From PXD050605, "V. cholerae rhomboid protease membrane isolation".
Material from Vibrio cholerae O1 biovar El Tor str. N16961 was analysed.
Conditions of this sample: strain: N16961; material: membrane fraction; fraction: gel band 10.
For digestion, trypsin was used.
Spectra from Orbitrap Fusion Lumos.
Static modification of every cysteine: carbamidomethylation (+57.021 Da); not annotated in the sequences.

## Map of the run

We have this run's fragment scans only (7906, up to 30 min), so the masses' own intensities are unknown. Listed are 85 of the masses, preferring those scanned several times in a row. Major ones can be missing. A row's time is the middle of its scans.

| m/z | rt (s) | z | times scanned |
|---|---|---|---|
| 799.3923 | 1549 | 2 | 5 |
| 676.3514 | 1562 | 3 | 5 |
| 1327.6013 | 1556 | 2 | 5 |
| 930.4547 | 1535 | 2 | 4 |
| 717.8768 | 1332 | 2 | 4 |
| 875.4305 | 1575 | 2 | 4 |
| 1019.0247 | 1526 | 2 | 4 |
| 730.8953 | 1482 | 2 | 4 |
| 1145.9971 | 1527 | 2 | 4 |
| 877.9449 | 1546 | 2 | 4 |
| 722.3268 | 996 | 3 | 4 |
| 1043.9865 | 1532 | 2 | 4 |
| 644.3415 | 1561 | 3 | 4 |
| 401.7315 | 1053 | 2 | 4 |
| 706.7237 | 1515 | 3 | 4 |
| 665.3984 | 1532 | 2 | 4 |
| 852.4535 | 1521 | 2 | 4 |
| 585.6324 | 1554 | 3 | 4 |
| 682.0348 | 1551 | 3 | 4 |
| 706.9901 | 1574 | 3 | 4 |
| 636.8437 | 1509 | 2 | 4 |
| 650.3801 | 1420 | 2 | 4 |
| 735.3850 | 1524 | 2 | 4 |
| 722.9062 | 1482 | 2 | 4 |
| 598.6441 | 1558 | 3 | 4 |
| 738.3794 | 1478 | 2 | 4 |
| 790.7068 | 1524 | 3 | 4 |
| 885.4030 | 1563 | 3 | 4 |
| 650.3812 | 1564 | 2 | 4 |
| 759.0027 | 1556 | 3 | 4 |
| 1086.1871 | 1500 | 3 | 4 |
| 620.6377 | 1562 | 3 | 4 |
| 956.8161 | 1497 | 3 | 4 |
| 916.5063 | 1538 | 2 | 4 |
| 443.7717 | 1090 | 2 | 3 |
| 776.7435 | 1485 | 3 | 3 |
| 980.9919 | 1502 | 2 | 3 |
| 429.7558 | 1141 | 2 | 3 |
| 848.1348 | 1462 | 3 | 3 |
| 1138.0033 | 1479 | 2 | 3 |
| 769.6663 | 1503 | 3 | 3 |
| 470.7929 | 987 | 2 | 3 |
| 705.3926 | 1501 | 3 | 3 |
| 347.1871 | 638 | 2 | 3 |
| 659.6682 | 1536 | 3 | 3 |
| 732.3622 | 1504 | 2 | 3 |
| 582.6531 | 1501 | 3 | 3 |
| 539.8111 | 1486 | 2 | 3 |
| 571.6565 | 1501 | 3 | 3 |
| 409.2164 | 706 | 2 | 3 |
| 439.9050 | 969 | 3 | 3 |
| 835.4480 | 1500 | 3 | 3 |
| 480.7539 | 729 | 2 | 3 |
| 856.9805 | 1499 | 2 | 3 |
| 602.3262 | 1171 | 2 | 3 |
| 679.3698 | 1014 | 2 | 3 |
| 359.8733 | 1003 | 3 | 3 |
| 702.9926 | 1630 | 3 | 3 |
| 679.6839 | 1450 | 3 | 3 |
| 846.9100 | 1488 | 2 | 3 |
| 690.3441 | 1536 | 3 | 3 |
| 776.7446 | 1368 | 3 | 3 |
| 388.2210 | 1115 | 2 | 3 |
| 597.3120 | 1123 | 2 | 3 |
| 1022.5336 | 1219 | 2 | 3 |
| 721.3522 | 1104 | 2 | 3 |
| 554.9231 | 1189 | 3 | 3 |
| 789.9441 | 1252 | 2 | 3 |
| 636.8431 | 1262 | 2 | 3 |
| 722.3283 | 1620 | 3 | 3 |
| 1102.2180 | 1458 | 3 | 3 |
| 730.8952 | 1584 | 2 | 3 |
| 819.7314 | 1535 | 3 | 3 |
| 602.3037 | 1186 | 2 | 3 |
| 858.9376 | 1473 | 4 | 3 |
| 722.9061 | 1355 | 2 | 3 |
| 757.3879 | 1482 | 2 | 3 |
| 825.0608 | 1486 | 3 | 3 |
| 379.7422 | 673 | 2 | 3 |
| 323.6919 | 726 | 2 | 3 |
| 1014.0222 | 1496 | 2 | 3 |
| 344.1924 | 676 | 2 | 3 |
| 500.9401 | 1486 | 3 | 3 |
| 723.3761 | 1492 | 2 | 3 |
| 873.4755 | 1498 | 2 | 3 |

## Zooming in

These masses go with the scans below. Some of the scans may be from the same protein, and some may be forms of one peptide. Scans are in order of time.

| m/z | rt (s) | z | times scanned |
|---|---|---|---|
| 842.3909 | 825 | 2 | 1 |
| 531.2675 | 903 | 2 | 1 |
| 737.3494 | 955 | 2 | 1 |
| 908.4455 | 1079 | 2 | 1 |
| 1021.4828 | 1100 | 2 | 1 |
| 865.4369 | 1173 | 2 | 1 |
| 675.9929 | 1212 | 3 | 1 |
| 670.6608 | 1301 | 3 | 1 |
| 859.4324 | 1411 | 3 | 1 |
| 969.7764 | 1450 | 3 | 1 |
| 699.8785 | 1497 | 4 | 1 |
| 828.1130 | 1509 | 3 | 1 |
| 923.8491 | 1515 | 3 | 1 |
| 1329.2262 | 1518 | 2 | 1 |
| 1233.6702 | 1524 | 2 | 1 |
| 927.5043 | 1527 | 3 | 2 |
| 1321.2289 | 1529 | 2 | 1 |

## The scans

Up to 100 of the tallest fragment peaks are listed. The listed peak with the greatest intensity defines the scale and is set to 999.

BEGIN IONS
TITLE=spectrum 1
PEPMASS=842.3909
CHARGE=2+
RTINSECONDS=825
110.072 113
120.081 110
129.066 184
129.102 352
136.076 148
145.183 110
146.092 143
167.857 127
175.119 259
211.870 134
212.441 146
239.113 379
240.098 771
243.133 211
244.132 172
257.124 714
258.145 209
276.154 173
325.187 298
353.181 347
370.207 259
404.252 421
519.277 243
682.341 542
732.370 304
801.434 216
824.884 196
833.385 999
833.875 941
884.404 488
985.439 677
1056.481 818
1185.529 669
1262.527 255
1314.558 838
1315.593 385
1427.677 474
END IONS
Interpretation: QQIEEATSDYDKEK
Assignment confidence: near certain
What each peak is: 276.154 is y2, 404.252 is y3, 519.277 is y4, 682.341 is y5, 884.404 is y7, 985.439 is y8, 1056.481 is y9, 1185.529 is y10, 1314.558 is y11, 1427.677 is y12, 257.124 is b2, 370.207 is b3, 129.102 is y1-H2O, 258.145 is y2-H2O, 239.113 is b2-H2O, 240.098 is b2-NH3, 353.181 is b3-NH3, 1262.527 is b11-H2O, 833.385 is precursor-H2O++, 833.875 is precursor-NH3++, 243.133 is IE internal, 136.076 is imm. Y

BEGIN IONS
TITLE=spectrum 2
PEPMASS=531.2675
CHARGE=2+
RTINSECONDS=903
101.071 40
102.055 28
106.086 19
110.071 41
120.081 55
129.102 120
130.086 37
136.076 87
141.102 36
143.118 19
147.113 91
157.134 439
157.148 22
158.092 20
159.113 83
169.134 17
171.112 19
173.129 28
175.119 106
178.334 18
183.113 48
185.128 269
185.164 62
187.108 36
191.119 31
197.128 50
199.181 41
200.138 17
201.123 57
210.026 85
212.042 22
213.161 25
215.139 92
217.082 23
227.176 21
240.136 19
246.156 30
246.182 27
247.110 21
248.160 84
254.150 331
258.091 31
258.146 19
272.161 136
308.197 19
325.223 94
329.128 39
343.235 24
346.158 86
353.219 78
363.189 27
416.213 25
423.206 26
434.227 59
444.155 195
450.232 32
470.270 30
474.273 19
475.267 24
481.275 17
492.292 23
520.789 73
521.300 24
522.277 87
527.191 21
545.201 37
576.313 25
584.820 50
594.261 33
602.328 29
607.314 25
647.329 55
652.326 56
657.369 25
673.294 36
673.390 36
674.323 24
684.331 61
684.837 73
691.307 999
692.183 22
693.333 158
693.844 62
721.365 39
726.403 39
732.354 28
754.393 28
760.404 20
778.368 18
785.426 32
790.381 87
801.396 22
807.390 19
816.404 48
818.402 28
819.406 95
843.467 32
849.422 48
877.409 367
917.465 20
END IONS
Interpretation: ALSVPCADTK
Assignment confidence: near certain
What each peak is: 147.113 is y1, 248.160 is y2, 363.189 is y3, 434.227 is y4, 594.261 is y5, 691.307 is y6, 346.158 is y6++, 790.381 is y7, 877.409 is y8, 185.128 is b2, 272.161 is b3, 129.102 is y1-H2O, 130.086 is y1-NH3, 416.213 is y4-H2O, 673.294 is y6-H2O, 254.150 is b3-H2O, 353.219 is b4-H2O, 157.134 is a2, 159.113 is SV-CO internal, 169.134 is VP-CO internal, 173.129 is LS-CO internal, 183.113 is LS-H2O internal, 187.108 is SV internal, 197.128 is VP internal, 201.123 is LS internal, 217.082 is DT internal, 258.091 is PC internal, 329.128 is PCA internal, 444.155 is PCAD internal, 545.201 is PCADT internal

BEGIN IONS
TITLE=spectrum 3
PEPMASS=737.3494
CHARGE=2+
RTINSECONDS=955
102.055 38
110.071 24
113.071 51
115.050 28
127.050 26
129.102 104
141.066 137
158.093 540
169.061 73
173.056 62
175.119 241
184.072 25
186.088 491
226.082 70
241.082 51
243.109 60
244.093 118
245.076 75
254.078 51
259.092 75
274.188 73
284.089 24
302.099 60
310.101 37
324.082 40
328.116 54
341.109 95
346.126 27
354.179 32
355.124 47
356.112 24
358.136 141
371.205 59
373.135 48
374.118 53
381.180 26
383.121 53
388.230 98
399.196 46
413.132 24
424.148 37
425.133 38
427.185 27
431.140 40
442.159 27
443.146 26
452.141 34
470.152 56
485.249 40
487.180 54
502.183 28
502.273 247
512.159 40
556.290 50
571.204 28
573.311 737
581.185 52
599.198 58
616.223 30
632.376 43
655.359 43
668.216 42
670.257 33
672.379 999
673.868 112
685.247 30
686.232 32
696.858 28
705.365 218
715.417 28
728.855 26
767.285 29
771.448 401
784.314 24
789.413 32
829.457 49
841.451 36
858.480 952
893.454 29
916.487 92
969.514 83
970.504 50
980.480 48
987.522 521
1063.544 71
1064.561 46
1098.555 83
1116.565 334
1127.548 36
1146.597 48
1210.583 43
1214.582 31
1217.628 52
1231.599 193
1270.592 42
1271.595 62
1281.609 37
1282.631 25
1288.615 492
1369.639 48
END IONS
Interpretation: NAGDEESVVANNVR
Assignment confidence: near certain
What each peak is: 175.119 is y1, 274.188 is y2, 388.230 is y3, 502.273 is y4, 573.311 is y5, 672.379 is y6, 771.448 is y7, 858.480 is y8, 987.522 is y9, 1116.565 is y10, 1231.599 is y11, 1288.615 is y12, 186.088 is b2, 243.109 is b3, 358.136 is b4, 487.180 is b5, 616.223 is b6, 371.205 is y3-NH3, 485.249 is y4-NH3, 556.290 is y5-NH3, 655.359 is y6-NH3, 841.451 is y8-NH3, 969.514 is y9-H2O, 970.504 is y9-NH3, 1098.555 is y10-H2O, 1270.592 is y12-H2O, 1271.595 is y12-NH3, 169.061 is b2-NH3, 226.082 is b3-NH3, 341.109 is b4-NH3, 470.152 is b5-NH3, 599.198 is b6-NH3, 685.247 is b7-H2O, 686.232 is b7-NH3, 784.314 is b8-H2O, 158.093 is a2, 173.056 is GD internal, 241.082 is EE-H2O internal, 244.093 is AGD internal, 245.076 is DE internal, 259.092 is EE internal, 284.089 is GDE-H2O internal, 302.099 is GDE internal, 328.116 is EES-H2O internal, 346.126 is EES internal, 356.112 is DEE-H2O internal, 373.135 is AGDE internal, 374.118 is DEE internal, 399.196 is VANN internal, 431.140 is GDEE internal, 102.055 is imm. E

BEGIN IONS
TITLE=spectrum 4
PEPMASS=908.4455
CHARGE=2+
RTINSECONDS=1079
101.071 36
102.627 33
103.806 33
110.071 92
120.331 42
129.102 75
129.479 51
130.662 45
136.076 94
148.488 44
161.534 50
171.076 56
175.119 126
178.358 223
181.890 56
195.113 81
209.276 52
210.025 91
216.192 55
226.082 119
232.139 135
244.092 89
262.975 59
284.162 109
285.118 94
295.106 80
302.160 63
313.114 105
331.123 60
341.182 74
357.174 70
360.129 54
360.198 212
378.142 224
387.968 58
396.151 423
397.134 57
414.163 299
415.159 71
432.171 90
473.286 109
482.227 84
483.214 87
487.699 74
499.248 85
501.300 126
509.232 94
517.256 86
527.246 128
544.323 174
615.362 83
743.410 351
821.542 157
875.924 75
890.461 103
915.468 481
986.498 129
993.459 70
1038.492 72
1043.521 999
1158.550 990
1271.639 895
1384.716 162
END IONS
Interpretation: ENSTIIDGAGDQAAIQGR
Assignment confidence: near certain
What each peak is: 175.119 is y1, 232.139 is y2, 360.198 is y3, 473.286 is y4, 544.323 is y5, 615.362 is y6, 743.410 is y7, 915.468 is y9, 986.498 is y10, 1043.521 is y11, 1158.550 is y12, 1271.639 is y13, 1384.716 is y14, 244.092 is b2, 331.123 is b3, 432.171 is b4, 226.082 is b2-H2O, 313.114 is b3-H2O, 414.163 is b4-H2O, 527.246 is b5-H2O, 357.174 is IDGA internal, 101.071 is imm. Q

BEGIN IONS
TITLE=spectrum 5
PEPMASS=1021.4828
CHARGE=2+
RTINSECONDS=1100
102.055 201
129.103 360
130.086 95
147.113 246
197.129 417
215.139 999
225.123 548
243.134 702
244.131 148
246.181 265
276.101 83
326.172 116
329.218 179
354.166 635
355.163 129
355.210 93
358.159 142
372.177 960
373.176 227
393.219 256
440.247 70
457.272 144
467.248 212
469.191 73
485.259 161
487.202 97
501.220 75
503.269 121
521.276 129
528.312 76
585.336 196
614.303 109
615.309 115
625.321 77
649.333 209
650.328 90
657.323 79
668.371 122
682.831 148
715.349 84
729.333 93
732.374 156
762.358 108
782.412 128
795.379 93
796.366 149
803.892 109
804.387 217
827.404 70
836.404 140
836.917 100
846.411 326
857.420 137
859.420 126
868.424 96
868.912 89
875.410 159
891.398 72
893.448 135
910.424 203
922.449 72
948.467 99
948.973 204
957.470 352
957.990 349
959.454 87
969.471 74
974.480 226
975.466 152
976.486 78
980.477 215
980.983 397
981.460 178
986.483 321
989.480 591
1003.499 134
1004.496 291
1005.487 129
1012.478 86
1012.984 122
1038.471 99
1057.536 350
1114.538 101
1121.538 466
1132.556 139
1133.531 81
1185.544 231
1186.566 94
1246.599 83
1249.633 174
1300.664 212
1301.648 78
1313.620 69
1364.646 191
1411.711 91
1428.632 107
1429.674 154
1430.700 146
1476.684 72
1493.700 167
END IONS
Interpretation: EIELEDKFQNM(+15.99)GAQM(+15.99)VK
Assignment confidence: near certain
What each peak is: 147.113 is y1, 246.181 is y2, 393.219 is y3, 521.276 is y4, 649.333 is y6, 796.366 is y7, 910.424 is y8, 1038.471 is y9, 1185.544 is y10, 1313.620 is y11, 657.323 is y11++, 243.134 is b2, 372.177 is b3, 485.259 is b4, 614.303 is b5, 729.333 is b6, 857.420 is b7, 1004.496 is b8, 1132.556 is b9, 1246.599 is b10, 129.103 is y1-H2O, 130.086 is y1-NH3, 329.218 is y3-CH4SO, 503.269 is y4-H2O, 528.312 is y5-CH4SO, 585.336 is y6-CH4SO, 732.374 is y7-CH4SO, 846.411 is y8-CH4SO, 974.480 is y9-CH4SO, 1121.538 is y10-CH4SO, 1249.633 is y11-CH4SO, 625.321 is y11-CH4SO++, 1493.700 is y13-CH4SO, 225.123 is b2-H2O, 354.166 is b3-H2O, 467.248 is b4-H2O, 986.483 is b8-H2O, 1114.538 is b9-H2O, 102.055 is a1, 215.139 is a2, 989.480 is precursor-CH4SO++, 1012.478 is precursor-H2O++, 1012.984 is precursor-NH3++, 244.131 is DK internal, 276.101 is QM(+15.99) internal, 358.159 is LED internal, 487.202 is ELED internal

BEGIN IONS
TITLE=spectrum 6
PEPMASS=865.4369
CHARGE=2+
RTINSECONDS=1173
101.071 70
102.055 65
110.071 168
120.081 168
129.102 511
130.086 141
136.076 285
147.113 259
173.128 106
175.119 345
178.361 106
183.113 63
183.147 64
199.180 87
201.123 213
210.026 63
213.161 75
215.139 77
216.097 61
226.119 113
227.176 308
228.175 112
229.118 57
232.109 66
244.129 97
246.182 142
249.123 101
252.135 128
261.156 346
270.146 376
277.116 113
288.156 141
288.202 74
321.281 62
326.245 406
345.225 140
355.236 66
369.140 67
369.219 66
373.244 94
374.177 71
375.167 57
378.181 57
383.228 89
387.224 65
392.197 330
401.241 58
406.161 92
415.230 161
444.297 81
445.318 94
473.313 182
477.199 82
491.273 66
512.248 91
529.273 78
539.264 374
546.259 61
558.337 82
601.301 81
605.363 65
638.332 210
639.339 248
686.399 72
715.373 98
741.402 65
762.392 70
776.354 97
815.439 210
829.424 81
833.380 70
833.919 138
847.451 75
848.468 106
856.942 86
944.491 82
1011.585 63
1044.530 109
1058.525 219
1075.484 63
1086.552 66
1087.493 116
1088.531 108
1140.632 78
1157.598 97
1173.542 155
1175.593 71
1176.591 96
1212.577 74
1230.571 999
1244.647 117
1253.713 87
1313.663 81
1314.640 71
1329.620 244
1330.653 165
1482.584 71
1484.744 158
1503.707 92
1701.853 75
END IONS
Interpretation: LSSLVGDNEEQNVGIR
Assignment confidence: near certain
What each peak is: 175.119 is y1, 288.202 is y2, 345.225 is y3, 444.297 is y4, 558.337 is y5, 686.399 is y6, 815.439 is y7, 944.491 is y8, 1058.525 is y9, 1173.542 is y10, 1230.571 is y11, 1329.620 is y12, 201.123 is b2, 288.156 is b3, 401.241 is b4, 1212.577 is y11-H2O, 183.113 is b2-H2O, 270.146 is b3-H2O, 383.228 is b4-H2O, 173.128 is a2, 373.244 is a4, 856.942 is precursor-NH3++, 387.224 is SSLV internal, 101.071 is imm. Q, 102.055 is imm. E

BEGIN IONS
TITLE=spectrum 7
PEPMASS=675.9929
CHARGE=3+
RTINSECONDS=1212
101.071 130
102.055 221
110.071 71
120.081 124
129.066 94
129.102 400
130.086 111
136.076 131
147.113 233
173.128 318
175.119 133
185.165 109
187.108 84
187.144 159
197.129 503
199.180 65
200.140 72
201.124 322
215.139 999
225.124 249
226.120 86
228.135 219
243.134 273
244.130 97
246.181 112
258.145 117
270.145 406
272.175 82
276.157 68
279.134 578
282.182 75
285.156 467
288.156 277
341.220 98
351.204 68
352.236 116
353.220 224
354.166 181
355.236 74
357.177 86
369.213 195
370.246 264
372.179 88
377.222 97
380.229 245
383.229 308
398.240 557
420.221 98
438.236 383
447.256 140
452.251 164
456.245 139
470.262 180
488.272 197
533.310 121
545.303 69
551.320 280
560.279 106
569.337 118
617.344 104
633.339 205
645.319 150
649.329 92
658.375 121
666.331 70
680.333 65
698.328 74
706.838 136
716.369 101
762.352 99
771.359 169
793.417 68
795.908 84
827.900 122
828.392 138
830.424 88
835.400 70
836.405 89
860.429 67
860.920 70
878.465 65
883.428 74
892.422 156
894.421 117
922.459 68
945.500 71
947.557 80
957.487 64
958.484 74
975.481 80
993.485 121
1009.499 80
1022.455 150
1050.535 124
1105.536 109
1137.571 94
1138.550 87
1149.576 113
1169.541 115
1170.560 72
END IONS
Against scan 5, the neutral mass is about 15.99 Da lighter. The peaks in common include scan 5's b2, b3, y1 and y2. Shifted by that mass, divided by the ion's charge: that scan's y3 to 377.222, y6 to 633.339, y8 to 894.421, y10 to 1169.541, y11++ to 649.329.
Interpretation: EIELEDKFQNM(+15.99)GAQMVK
Assignment confidence: near certain
What each peak is: 147.113 is y1, 246.181 is y2, 377.222 is y3, 633.339 is y6, 894.421 is y8, 1169.541 is y10, 649.329 is y11++, 706.838 is y12++, 771.359 is y13++, 827.900 is y14++, 892.422 is y15++, 243.134 is b2, 372.179 is b3, 129.102 is y1-H2O, 130.086 is y1-NH3, 830.424 is y8-CH4SO, 958.484 is y9-CH4SO, 698.328 is y12-NH3++, 762.352 is y13-H2O++, 225.124 is b2-H2O, 354.166 is b3-H2O, 102.055 is a1, 215.139 is a2, 101.071 is imm. Q, 120.081 is imm. F

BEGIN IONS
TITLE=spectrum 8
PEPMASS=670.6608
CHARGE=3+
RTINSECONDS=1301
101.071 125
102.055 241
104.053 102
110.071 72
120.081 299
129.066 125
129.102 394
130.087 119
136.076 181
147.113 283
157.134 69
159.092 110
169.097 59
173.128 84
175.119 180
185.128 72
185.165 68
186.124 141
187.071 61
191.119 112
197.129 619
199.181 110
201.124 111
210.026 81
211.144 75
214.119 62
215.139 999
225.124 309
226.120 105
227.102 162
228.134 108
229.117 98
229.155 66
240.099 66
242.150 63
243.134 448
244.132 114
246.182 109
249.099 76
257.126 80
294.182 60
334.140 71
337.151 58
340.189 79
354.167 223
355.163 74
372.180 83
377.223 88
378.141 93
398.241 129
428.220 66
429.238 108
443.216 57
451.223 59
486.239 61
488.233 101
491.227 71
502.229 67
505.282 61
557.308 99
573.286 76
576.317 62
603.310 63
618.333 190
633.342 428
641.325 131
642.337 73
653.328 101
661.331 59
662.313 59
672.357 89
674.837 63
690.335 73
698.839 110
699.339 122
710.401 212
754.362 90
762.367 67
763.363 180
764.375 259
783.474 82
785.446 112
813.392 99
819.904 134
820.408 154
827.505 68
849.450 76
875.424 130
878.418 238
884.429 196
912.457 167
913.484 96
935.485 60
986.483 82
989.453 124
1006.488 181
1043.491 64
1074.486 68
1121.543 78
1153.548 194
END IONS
Compared with scan 7, this peptide measures about 16.00 Da lighter. The peaks in common include that scan's b2, b3, y1, y2, y3 and y6. Moved by the same mass, divided by the ion's charge: that scan's y8 to 878.418, y10 to 1153.548, y11++ to 641.325, y12++ to 698.839, y13++ to 763.363.
Interpretation: EIELEDKFQNMGAQMVK
Assignment confidence: near certain
What each peak is: 147.113 is y1, 246.182 is y2, 377.223 is y3, 505.282 is y4, 576.317 is y5, 633.342 is y6, 764.375 is y7, 878.418 is y8, 1006.488 is y9, 1153.548 is y10, 641.325 is y11++, 698.839 is y12++, 763.363 is y13++, 819.904 is y14++, 884.429 is y15++, 243.134 is b2, 372.180 is b3, 129.102 is y1-H2O, 130.087 is y1-NH3, 229.155 is y2-NH3, 989.453 is y9-NH3, 690.335 is y12-NH3++, 754.362 is y13-H2O++, 875.424 is y15-H2O++, 225.124 is b2-H2O, 354.167 is b3-H2O, 986.483 is b8-H2O, 102.055 is a1, 215.139 is a2, 129.066 is GA internal, 244.132 is DK internal, 257.126 is GAQ internal, 101.071 is imm. Q, 104.053 is imm. M, 120.081 is imm. F, 699.339 is y12++ isotope, 820.408 is y14++ isotope

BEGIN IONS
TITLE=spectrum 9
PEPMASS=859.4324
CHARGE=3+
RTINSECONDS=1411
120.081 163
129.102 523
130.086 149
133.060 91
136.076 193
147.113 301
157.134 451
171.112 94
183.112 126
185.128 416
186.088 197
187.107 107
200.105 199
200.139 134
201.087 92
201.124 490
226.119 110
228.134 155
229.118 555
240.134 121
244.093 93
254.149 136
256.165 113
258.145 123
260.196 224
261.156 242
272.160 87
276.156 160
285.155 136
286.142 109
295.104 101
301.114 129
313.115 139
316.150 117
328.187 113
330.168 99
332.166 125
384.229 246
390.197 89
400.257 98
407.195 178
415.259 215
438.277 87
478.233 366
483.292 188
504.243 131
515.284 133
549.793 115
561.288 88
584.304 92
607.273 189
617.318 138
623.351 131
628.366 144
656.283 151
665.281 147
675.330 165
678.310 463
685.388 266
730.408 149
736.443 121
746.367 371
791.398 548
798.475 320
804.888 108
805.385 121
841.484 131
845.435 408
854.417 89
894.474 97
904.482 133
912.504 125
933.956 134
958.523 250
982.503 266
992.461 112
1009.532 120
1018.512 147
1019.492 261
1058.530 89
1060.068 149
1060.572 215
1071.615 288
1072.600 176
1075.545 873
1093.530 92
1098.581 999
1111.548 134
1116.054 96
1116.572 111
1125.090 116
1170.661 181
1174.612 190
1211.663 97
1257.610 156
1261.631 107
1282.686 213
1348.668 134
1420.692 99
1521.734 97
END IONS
Interpretation: AIAQVGTISANSDSSVGNIIAEAMEK
Assignment confidence: near certain
What each peak is: 147.113 is y1, 276.156 is y2, 407.195 is y3, 478.233 is y4, 607.273 is y5, 678.310 is y6, 791.398 is y7, 904.482 is y8, 1018.512 is y9, 1075.545 is y10, 1174.612 is y11, 1261.631 is y12, 1348.668 is y13, 185.128 is b2, 256.165 is b3, 384.229 is b4, 483.292 is b5, 841.484 is b9, 912.504 is b10, 129.102 is y1-H2O, 130.086 is y1-NH3, 258.145 is y2-H2O, 1058.530 is y10-NH3, 623.351 is b7-H2O, 736.443 is b8-H2O, 1009.532 is b11-NH3, 157.134 is a2, 254.149 is GTI-H2O internal, 272.160 is GTI internal, 285.155 is QVG internal
Another precursor seems to contribute: KATVDLGLNADIALGDGTVSTYFQHDILNENK/4 at m/z 858.93, with 200.139 is b2, 261.156 is y2, 390.197 is y3, 400.257 is b4, 504.243 is y4, 515.284 is b5, 628.366 is b6, 685.388 is b7, 730.408 is y6, 798.475 is b8, 845.435 is y7, 1098.581 is b11, 1211.663 is b12, 1420.692 is y11, 1521.734 is y12

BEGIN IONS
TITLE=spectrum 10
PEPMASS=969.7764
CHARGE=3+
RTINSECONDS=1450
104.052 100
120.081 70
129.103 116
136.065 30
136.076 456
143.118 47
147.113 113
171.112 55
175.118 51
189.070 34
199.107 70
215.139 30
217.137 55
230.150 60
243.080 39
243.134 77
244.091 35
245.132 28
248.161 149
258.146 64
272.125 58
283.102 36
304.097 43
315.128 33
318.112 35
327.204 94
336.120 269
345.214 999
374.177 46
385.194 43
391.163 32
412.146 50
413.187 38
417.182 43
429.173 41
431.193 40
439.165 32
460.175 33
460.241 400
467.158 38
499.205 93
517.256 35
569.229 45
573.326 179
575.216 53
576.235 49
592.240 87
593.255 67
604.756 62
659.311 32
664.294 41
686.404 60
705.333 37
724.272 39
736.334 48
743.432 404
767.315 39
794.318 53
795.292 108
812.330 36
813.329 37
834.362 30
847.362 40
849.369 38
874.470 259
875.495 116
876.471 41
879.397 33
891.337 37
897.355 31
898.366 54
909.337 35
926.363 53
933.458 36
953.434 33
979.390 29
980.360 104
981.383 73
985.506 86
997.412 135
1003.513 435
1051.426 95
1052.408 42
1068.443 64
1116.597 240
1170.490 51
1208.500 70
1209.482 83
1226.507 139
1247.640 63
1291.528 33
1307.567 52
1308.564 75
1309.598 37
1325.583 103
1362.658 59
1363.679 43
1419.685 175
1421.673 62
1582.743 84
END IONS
Interpretation: AGEGNYGYNAATGVYGDMIEMGILDPTK
Assignment confidence: near certain
What each peak is: 147.113 is y1, 248.161 is y2, 345.214 is y3, 460.241 is y4, 573.326 is y5, 686.404 is y6, 743.432 is y7, 874.470 is y8, 1003.513 is y9, 1116.597 is y10, 1247.640 is y11, 1362.658 is y12, 1419.685 is y13, 1582.743 is y14, 315.128 is b4, 429.173 is b5, 592.240 is b6, 812.330 is b8, 926.363 is b9, 997.412 is b10, 1068.443 is b11, 1226.507 is b13, 1325.583 is b14, 129.103 is y1-H2O, 230.150 is y2-H2O, 327.204 is y3-H2O, 985.506 is y9-H2O, 412.146 is b5-NH3, 575.216 is b6-NH3, 794.318 is b8-H2O, 795.292 is b8-NH3, 909.337 is b9-NH3, 979.390 is b10-H2O, 1208.500 is b13-H2O, 1209.482 is b13-NH3, 1307.567 is b14-H2O, 1308.564 is b14-NH3, 898.366 is a9, 143.118 is GI-CO internal, 171.112 is GI internal, 189.070 is MG internal, 199.107 is PT internal, 215.139 is IE-CO internal, 217.137 is MI-CO internal, 243.134 is IE internal, 244.091 is GEG internal, 245.132 is MI internal, 258.146 is TGV internal, 304.097 is GDM internal, 318.112 is EMG internal, 336.120 is YGD internal, 374.177 is MIE internal, 417.182 is GDMI internal, 431.193 is IEMG internal, 467.158 is YGDM internal, 104.052 is imm. M, 136.076 is imm. Y, 813.329 is b8 isotope

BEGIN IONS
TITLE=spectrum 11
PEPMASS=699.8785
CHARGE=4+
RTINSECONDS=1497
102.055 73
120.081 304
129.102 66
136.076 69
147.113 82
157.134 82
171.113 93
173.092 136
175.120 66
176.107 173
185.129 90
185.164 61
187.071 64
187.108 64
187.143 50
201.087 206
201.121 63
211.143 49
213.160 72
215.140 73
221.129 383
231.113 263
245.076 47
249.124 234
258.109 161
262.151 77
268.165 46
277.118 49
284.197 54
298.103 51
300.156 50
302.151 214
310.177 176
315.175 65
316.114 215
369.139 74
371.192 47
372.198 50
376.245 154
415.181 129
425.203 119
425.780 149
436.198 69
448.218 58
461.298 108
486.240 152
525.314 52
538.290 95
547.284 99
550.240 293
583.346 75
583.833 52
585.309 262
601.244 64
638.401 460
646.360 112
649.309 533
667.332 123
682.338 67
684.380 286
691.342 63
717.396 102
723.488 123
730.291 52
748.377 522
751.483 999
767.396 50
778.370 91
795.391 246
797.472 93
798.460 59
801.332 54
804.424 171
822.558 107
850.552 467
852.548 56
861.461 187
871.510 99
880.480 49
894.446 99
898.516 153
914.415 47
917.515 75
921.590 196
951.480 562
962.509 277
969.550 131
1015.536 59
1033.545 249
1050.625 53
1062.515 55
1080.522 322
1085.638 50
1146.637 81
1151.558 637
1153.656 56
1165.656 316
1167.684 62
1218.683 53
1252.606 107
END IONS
Interpretation: ASRPLLIVAEDVEGEALATLVVNNM(+15.99)R
Assignment confidence: near certain
What each peak is: 175.120 is y1, 436.198 is y3, 550.240 is y4, 649.309 is y5, 748.377 is y6, 861.461 is y7, 962.509 is y8, 1033.545 is y9, 1146.637 is y10, 315.175 is b3, 525.314 is b5, 638.401 is b6, 751.483 is b7, 376.245 is b7++, 850.552 is b8, 425.780 is b8++, 921.590 is b9, 461.298 is b9++, 1050.625 is b10, 1165.656 is b11, 372.198 is y3-CH4SO, 486.240 is y4-CH4SO, 585.309 is y5-CH4SO, 684.380 is y6-CH4SO, 898.516 is y8-CH4SO, 969.550 is y9-CH4SO, 1015.536 is y9-H2O, 723.488 is a7, 822.558 is a8, 258.109 is GEA internal, 284.197 is IVA internal, 298.103 is AED-H2O internal, 300.156 is VAE internal, 316.114 is AED internal, 371.192 is GEAL internal, 415.181 is VAED internal, 102.055 is imm. E
Another precursor seems to contribute: FTAEGVQEIDYK/2 at m/z 700.34, with 147.113 is y1, 249.124 is b2, 310.177 is y2, 425.203 is y3, 538.290 is y4, 667.332 is y5, 795.391 is y6, 951.480 is y8, 1080.522 is y9, 1151.558 is y10, 1252.606 is y11

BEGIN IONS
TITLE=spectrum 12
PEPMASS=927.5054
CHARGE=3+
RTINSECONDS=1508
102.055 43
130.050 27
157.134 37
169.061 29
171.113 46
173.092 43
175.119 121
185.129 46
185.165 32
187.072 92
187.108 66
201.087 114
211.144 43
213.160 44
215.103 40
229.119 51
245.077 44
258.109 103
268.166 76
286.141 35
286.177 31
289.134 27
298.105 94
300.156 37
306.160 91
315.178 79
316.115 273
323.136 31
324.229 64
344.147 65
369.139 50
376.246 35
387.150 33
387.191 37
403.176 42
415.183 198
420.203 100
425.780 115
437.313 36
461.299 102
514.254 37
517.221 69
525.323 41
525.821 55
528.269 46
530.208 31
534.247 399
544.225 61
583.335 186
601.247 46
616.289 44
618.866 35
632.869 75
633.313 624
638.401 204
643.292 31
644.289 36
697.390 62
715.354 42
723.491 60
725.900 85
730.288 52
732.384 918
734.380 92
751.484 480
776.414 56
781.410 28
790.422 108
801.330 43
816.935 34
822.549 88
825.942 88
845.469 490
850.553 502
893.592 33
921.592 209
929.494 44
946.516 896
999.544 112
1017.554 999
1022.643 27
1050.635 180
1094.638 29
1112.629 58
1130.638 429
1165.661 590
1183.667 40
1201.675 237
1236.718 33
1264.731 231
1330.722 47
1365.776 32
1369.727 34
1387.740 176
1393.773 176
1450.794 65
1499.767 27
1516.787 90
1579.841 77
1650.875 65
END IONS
Compared with scan 11, the neutral mass is about 15.99 Da lighter. The peaks in common include that scan's b7++, b8, b8++, b9, b9++, b10, b11 and y1. Shifted by that mass: that scan's y3 to 420.203, y4 to 534.247, y5 to 633.313, y6 to 732.384, y7 to 845.469.
Interpretation: ASRPLLIVAEDVEGEALATLVVNNMR
Assignment confidence: near certain
What each peak is: 175.119 is y1, 306.160 is y2, 420.203 is y3, 534.247 is y4, 633.313 is y5, 732.384 is y6, 845.469 is y7, 946.516 is y8, 1017.554 is y9, 1130.638 is y10, 1201.675 is y11, 1330.722 is y12, 1387.740 is y13, 1516.787 is y14, 315.178 is b3, 638.401 is b6, 751.484 is b7, 376.246 is b7++, 850.553 is b8, 425.780 is b8++, 921.592 is b9, 461.299 is b9++, 1050.635 is b10, 525.821 is b10++, 1165.661 is b11, 583.335 is b11++, 1264.731 is b12, 632.869 is b12++, 1393.773 is b13, 697.390 is b13++, 1450.794 is b14, 725.900 is b14++, 1579.841 is b15, 790.422 is b15++, 1650.875 is b16, 825.942 is b16++, 289.134 is y2-NH3, 403.176 is y3-NH3, 517.221 is y4-NH3, 616.289 is y5-NH3, 715.354 is y6-NH3, 929.494 is y8-NH3, 999.544 is y9-H2O, 1112.629 is y10-H2O, 1183.667 is y11-H2O, 1369.727 is y13-H2O, 1499.767 is y14-NH3, 781.410 is b15-H2O++, 816.935 is b16-H2O++, 723.491 is a7, 893.592 is a9, 1022.643 is a10, 1365.776 is a13, 157.134 is AL-CO internal, 169.061 is EG-H2O internal, 171.113 is VA internal, 173.092 is AT internal, 185.129 is AL internal, 185.165 is IV-CO internal, 187.072 is EG internal, 187.108 is DV-CO internal, 201.087 is AE internal, 211.144 is PL internal, 213.160 is IV internal, 215.103 is DV internal, 229.119 is VE internal, 245.077 is ED internal, 258.109 is GEA internal, 268.166 is LAT-H2O internal, 286.141 is VEG internal, 286.177 is LAT internal, 298.105 is AED-H2O internal, 300.156 is VAE internal, 316.115 is AED internal, 324.229 is PLL internal, 344.147 is EDV internal, 387.150 is EGEA internal, 415.183 is VAED internal, 437.313 is PLLI internal, 102.055 is imm. E

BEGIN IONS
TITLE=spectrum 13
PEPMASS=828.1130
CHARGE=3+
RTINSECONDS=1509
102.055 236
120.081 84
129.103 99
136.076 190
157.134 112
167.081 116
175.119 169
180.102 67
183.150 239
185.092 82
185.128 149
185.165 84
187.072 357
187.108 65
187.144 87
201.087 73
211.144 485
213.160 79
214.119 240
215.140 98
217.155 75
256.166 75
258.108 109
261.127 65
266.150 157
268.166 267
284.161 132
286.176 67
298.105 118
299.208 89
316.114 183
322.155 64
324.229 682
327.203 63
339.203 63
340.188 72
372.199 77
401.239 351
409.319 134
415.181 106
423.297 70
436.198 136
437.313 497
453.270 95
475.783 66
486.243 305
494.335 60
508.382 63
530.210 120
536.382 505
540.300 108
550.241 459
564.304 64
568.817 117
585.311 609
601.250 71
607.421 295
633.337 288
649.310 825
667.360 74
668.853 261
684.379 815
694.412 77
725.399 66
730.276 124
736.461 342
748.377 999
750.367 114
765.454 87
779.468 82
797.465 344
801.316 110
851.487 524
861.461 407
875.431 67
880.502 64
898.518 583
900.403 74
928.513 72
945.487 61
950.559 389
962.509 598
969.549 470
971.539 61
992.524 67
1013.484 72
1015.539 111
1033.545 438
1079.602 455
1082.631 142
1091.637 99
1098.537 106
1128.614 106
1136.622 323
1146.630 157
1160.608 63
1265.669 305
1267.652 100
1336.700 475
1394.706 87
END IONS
Relative to scan 11, the neutral mass is about 314.17 Da lighter. Shared peaks include that scan's y3, y4, y5, y6, y7, y8, y9 and y10. Moved by the same mass: that scan's b5 to 211.144 (b2 here), b6 to 324.229 (b3 here), b7 to 437.313 (b4 here), b8 to 536.382 (b5 here), b9 to 607.421 (b6 here).
Interpretation: PLLIVAEDVEGEALATLVVNNM(+15.99)R
Assignment confidence: near certain
What each peak is: 175.119 is y1, 322.155 is y2, 436.198 is y3, 550.241 is y4, 649.310 is y5, 748.377 is y6, 861.461 is y7, 962.509 is y8, 1033.545 is y9, 1146.630 is y10, 211.144 is b2, 324.229 is b3, 437.313 is b4, 536.382 is b5, 607.421 is b6, 736.461 is b7, 851.487 is b8, 950.559 is b9, 1079.602 is b10, 1136.622 is b11, 1265.669 is b12, 1336.700 is b13, 372.199 is y3-CH4SO, 486.243 is y4-CH4SO, 585.311 is y5-CH4SO, 684.379 is y6-CH4SO, 797.465 is y7-CH4SO, 945.487 is y8-NH3, 969.549 is y9-CH4SO, 1015.539 is y9-H2O, 1082.631 is y10-CH4SO, 1128.614 is y10-H2O, 183.150 is a2, 409.319 is a4, 157.134 is AL-CO internal, 185.128 is AL internal, 185.165 is IV-CO internal, 187.072 is EG internal, 187.144 is TL-CO internal, 201.087 is AE internal, 213.160 is IV internal, 214.119 is VN internal, 215.140 is TL internal, 256.166 is ALA internal, 258.108 is GEA internal, 268.166 is LAT-H2O internal, 286.176 is LAT internal, 298.105 is AED-H2O internal, 316.114 is AED internal, 415.181 is VAED internal, 102.055 is imm. E

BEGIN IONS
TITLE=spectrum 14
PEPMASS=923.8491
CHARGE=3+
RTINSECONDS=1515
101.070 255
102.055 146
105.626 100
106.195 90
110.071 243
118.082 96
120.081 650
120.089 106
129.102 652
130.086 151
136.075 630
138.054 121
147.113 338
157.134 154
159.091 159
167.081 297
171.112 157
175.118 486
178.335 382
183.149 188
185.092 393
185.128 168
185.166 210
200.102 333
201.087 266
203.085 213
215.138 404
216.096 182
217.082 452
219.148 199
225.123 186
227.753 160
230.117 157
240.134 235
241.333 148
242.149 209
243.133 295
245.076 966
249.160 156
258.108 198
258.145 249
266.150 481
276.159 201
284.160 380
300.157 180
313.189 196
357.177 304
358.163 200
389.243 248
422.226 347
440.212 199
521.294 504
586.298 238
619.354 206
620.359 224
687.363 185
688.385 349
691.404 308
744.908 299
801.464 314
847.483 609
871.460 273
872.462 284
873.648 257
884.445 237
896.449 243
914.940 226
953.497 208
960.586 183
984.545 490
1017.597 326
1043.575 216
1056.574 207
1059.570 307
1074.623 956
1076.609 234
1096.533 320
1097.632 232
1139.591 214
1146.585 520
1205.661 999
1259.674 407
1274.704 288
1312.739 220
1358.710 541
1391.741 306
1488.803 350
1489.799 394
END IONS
Interpretation: KAMLQDIAILTGGVVISEEIGLELEK
Assignment confidence: near certain
What each peak is: 147.113 is y1, 276.159 is y2, 389.243 is y3, 688.385 is y6, 801.464 is y7, 1059.570 is y9, 1146.585 is y10, 1259.674 is y11, 687.363 is b6, 871.460 is b8, 984.545 is b9, 1097.632 is b10, 1312.739 is b13, 129.102 is y1-H2O, 130.086 is y1-NH3, 258.145 is y2-H2O, 619.354 is b12-H2O++, 847.483 is b17-NH3++, 101.070 is imm. Q, 102.055 is imm. E, 872.462 is b8 isotope
Another precursor seems to contribute: DELPSVMGGLGVAVVSTSK/2 at m/z 923.48, with 245.076 is b2, 358.163 is b3, 422.226 is y4, 521.294 is y5, 620.359 is y6, 691.404 is y7, 1017.597 is y11, 1074.623 is y12, 1205.661 is y13, 1488.803 is y16

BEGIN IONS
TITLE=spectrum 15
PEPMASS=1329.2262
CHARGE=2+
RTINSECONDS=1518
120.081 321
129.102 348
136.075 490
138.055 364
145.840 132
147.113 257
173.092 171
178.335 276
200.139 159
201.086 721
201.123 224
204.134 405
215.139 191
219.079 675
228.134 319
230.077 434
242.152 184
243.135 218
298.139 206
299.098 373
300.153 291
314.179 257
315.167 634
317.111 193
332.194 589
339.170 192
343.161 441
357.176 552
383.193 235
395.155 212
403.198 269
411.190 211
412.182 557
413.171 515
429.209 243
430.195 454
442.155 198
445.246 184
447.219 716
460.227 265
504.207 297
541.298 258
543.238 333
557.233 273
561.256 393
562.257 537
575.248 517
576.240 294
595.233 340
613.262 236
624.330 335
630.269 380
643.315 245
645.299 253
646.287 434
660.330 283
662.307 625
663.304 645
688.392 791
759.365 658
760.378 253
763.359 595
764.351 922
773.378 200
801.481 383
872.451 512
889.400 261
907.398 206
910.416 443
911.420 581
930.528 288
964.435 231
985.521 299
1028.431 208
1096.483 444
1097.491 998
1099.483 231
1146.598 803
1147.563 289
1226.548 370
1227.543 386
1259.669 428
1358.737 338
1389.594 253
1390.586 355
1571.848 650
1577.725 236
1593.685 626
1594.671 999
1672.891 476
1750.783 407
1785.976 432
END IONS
Against scan 14, the neutral mass is about 112.09 Da lighter. The peaks in common include that scan's y1, y6, y7, y10 and y11. Shifted by that mass: that scan's b8 to 759.365 (b7 here), b9 to 872.451 (b8 here).
Interpretation: AM(+15.99)LQDIAILTGGVVISEEIGLELEK
Assignment confidence: near certain
What each peak is: 147.113 is y1, 688.392 is y6, 801.481 is y7, 1146.598 is y10, 1259.669 is y11, 1358.737 is y12, 1571.848 is y15, 1672.891 is y16, 1785.976 is y17, 219.079 is b2, 460.227 is b4, 575.248 is b5, 759.365 is b7, 872.451 is b8, 129.102 is y1-H2O, 557.233 is b5-H2O, 624.330 is b6-CH4SO, 300.153 is DIA internal, 315.167 is TGGV internal, 357.176 is LQD internal

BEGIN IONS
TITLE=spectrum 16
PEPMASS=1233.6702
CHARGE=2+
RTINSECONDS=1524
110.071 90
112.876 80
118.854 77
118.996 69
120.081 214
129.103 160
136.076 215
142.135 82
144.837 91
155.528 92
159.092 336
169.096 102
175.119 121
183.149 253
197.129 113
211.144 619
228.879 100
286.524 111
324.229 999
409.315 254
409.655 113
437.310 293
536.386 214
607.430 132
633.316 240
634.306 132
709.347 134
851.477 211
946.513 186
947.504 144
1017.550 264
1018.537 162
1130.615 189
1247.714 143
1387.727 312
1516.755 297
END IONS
Compared with scan 13, this peptide measures about 15.99 Da lighter. Shared peaks include that scan's b2, b3, b4, b5, b8 and y1. Shifted by that mass: scan 13's y5 to 633.316, y8 to 946.513, y9 to 1017.550, y10 to 1130.615.
Interpretation: PLLIVAEDVEGEALATLVVNNMR
Assignment confidence: near certain
What each peak is: 175.119 is y1, 633.316 is y5, 946.513 is y8, 1017.550 is y9, 1130.615 is y10, 1387.727 is y13, 1516.755 is y14, 211.144 is b2, 324.229 is b3, 437.310 is b4, 536.386 is b5, 851.477 is b8, 183.149 is a2, 409.315 is a4

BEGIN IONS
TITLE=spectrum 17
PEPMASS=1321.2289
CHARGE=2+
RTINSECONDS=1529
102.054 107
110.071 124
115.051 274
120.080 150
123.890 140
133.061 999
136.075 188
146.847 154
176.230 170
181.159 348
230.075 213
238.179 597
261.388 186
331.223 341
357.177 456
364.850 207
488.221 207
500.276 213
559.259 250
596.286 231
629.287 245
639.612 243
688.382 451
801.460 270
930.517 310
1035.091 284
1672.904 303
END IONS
Compared with scan 15, the neutral mass is about 15.99 Da lighter. Recurring here: that scan's y6 and y16. Shifted by that mass: scan 15's b5 to 559.259.
Interpretation: AMLQDIAILTGGVVISEEIGLELEK
Assignment confidence: toss-up
What each peak is: 688.382 is y6, 801.460 is y7, 930.517 is y8, 1672.904 is y16, 559.259 is b5, 500.276 is y4-H2O, 357.177 is LQD internal, 488.221 is MLQD internal, 102.054 is imm. E

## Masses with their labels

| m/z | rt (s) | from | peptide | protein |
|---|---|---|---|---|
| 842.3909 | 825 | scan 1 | QQIEEATSDYDKEK | groEL1 (or a close relative) |
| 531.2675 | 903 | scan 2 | ALSVPCADTK | groEL1 (or a close relative) |
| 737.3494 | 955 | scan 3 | NAGDEESVVANNVR | groEL1 (or a close relative) |
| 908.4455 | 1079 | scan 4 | ENSTIIDGAGDQAAIQGR | groEL1 (or a close relative) |
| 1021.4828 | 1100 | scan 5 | EIELEDKFQNM(+15.99)GAQM(+15.99)VK | groEL1 (or a close relative) |
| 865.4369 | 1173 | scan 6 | LSSLVGDNEEQNVGIR | groEL1 (or a close relative) |
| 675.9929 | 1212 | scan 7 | EIELEDKFQNM(+15.99)GAQMVK | groEL1 (or a close relative) |
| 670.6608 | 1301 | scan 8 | EIELEDKFQNMGAQMVK | groEL1 (or a close relative) |
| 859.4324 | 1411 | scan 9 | AIAQVGTISANSDSSVGNIIAEAMEK | groEL1 (or a close relative) |
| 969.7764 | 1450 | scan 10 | AGEGNYGYNAATGVYGDMIEMGILDPTK | groEL1 |
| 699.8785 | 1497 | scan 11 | ASRPLLIVAEDVEGEALATLVVNNM(+15.99)R | groEL1 (or a close relative) |
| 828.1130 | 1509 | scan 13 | PLLIVAEDVEGEALATLVVNNM(+15.99)R | groEL1 (or a close relative) |
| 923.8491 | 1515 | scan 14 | KAMLQDIAILTGGVVISEEIGLELEK | groEL1 (or a close relative) |
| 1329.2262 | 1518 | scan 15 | AM(+15.99)LQDIAILTGGVVISEEIGLELEK | groEL1 (or a close relative) |
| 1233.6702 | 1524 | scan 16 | PLLIVAEDVEGEALATLVVNNMR | groEL1 (or a close relative) |
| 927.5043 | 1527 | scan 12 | ASRPLLIVAEDVEGEALATLVVNNMR | groEL1 (or a close relative) |
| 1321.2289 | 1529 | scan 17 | AMLQDIAILTGGVVISEEIGLELEK (uncertain) | groEL1 (or a close relative), if the peptide is right |

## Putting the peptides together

- Scans 1, 2, 3, 4, 5, 6, 7, 8, 9, 10, 11, 12, 13, 14, 15 and 16: 12 peptides of Chaperonin GroEL 1 (groEL1, Q9KNR7). These scans cover residues 59-75, 133-168, 243-268, 286-311, 328-345, 351-364, 426-441 and 457-498 of its 544 residues. 11 of the peptides could also come from a close relative. Scan 17 may belong here too.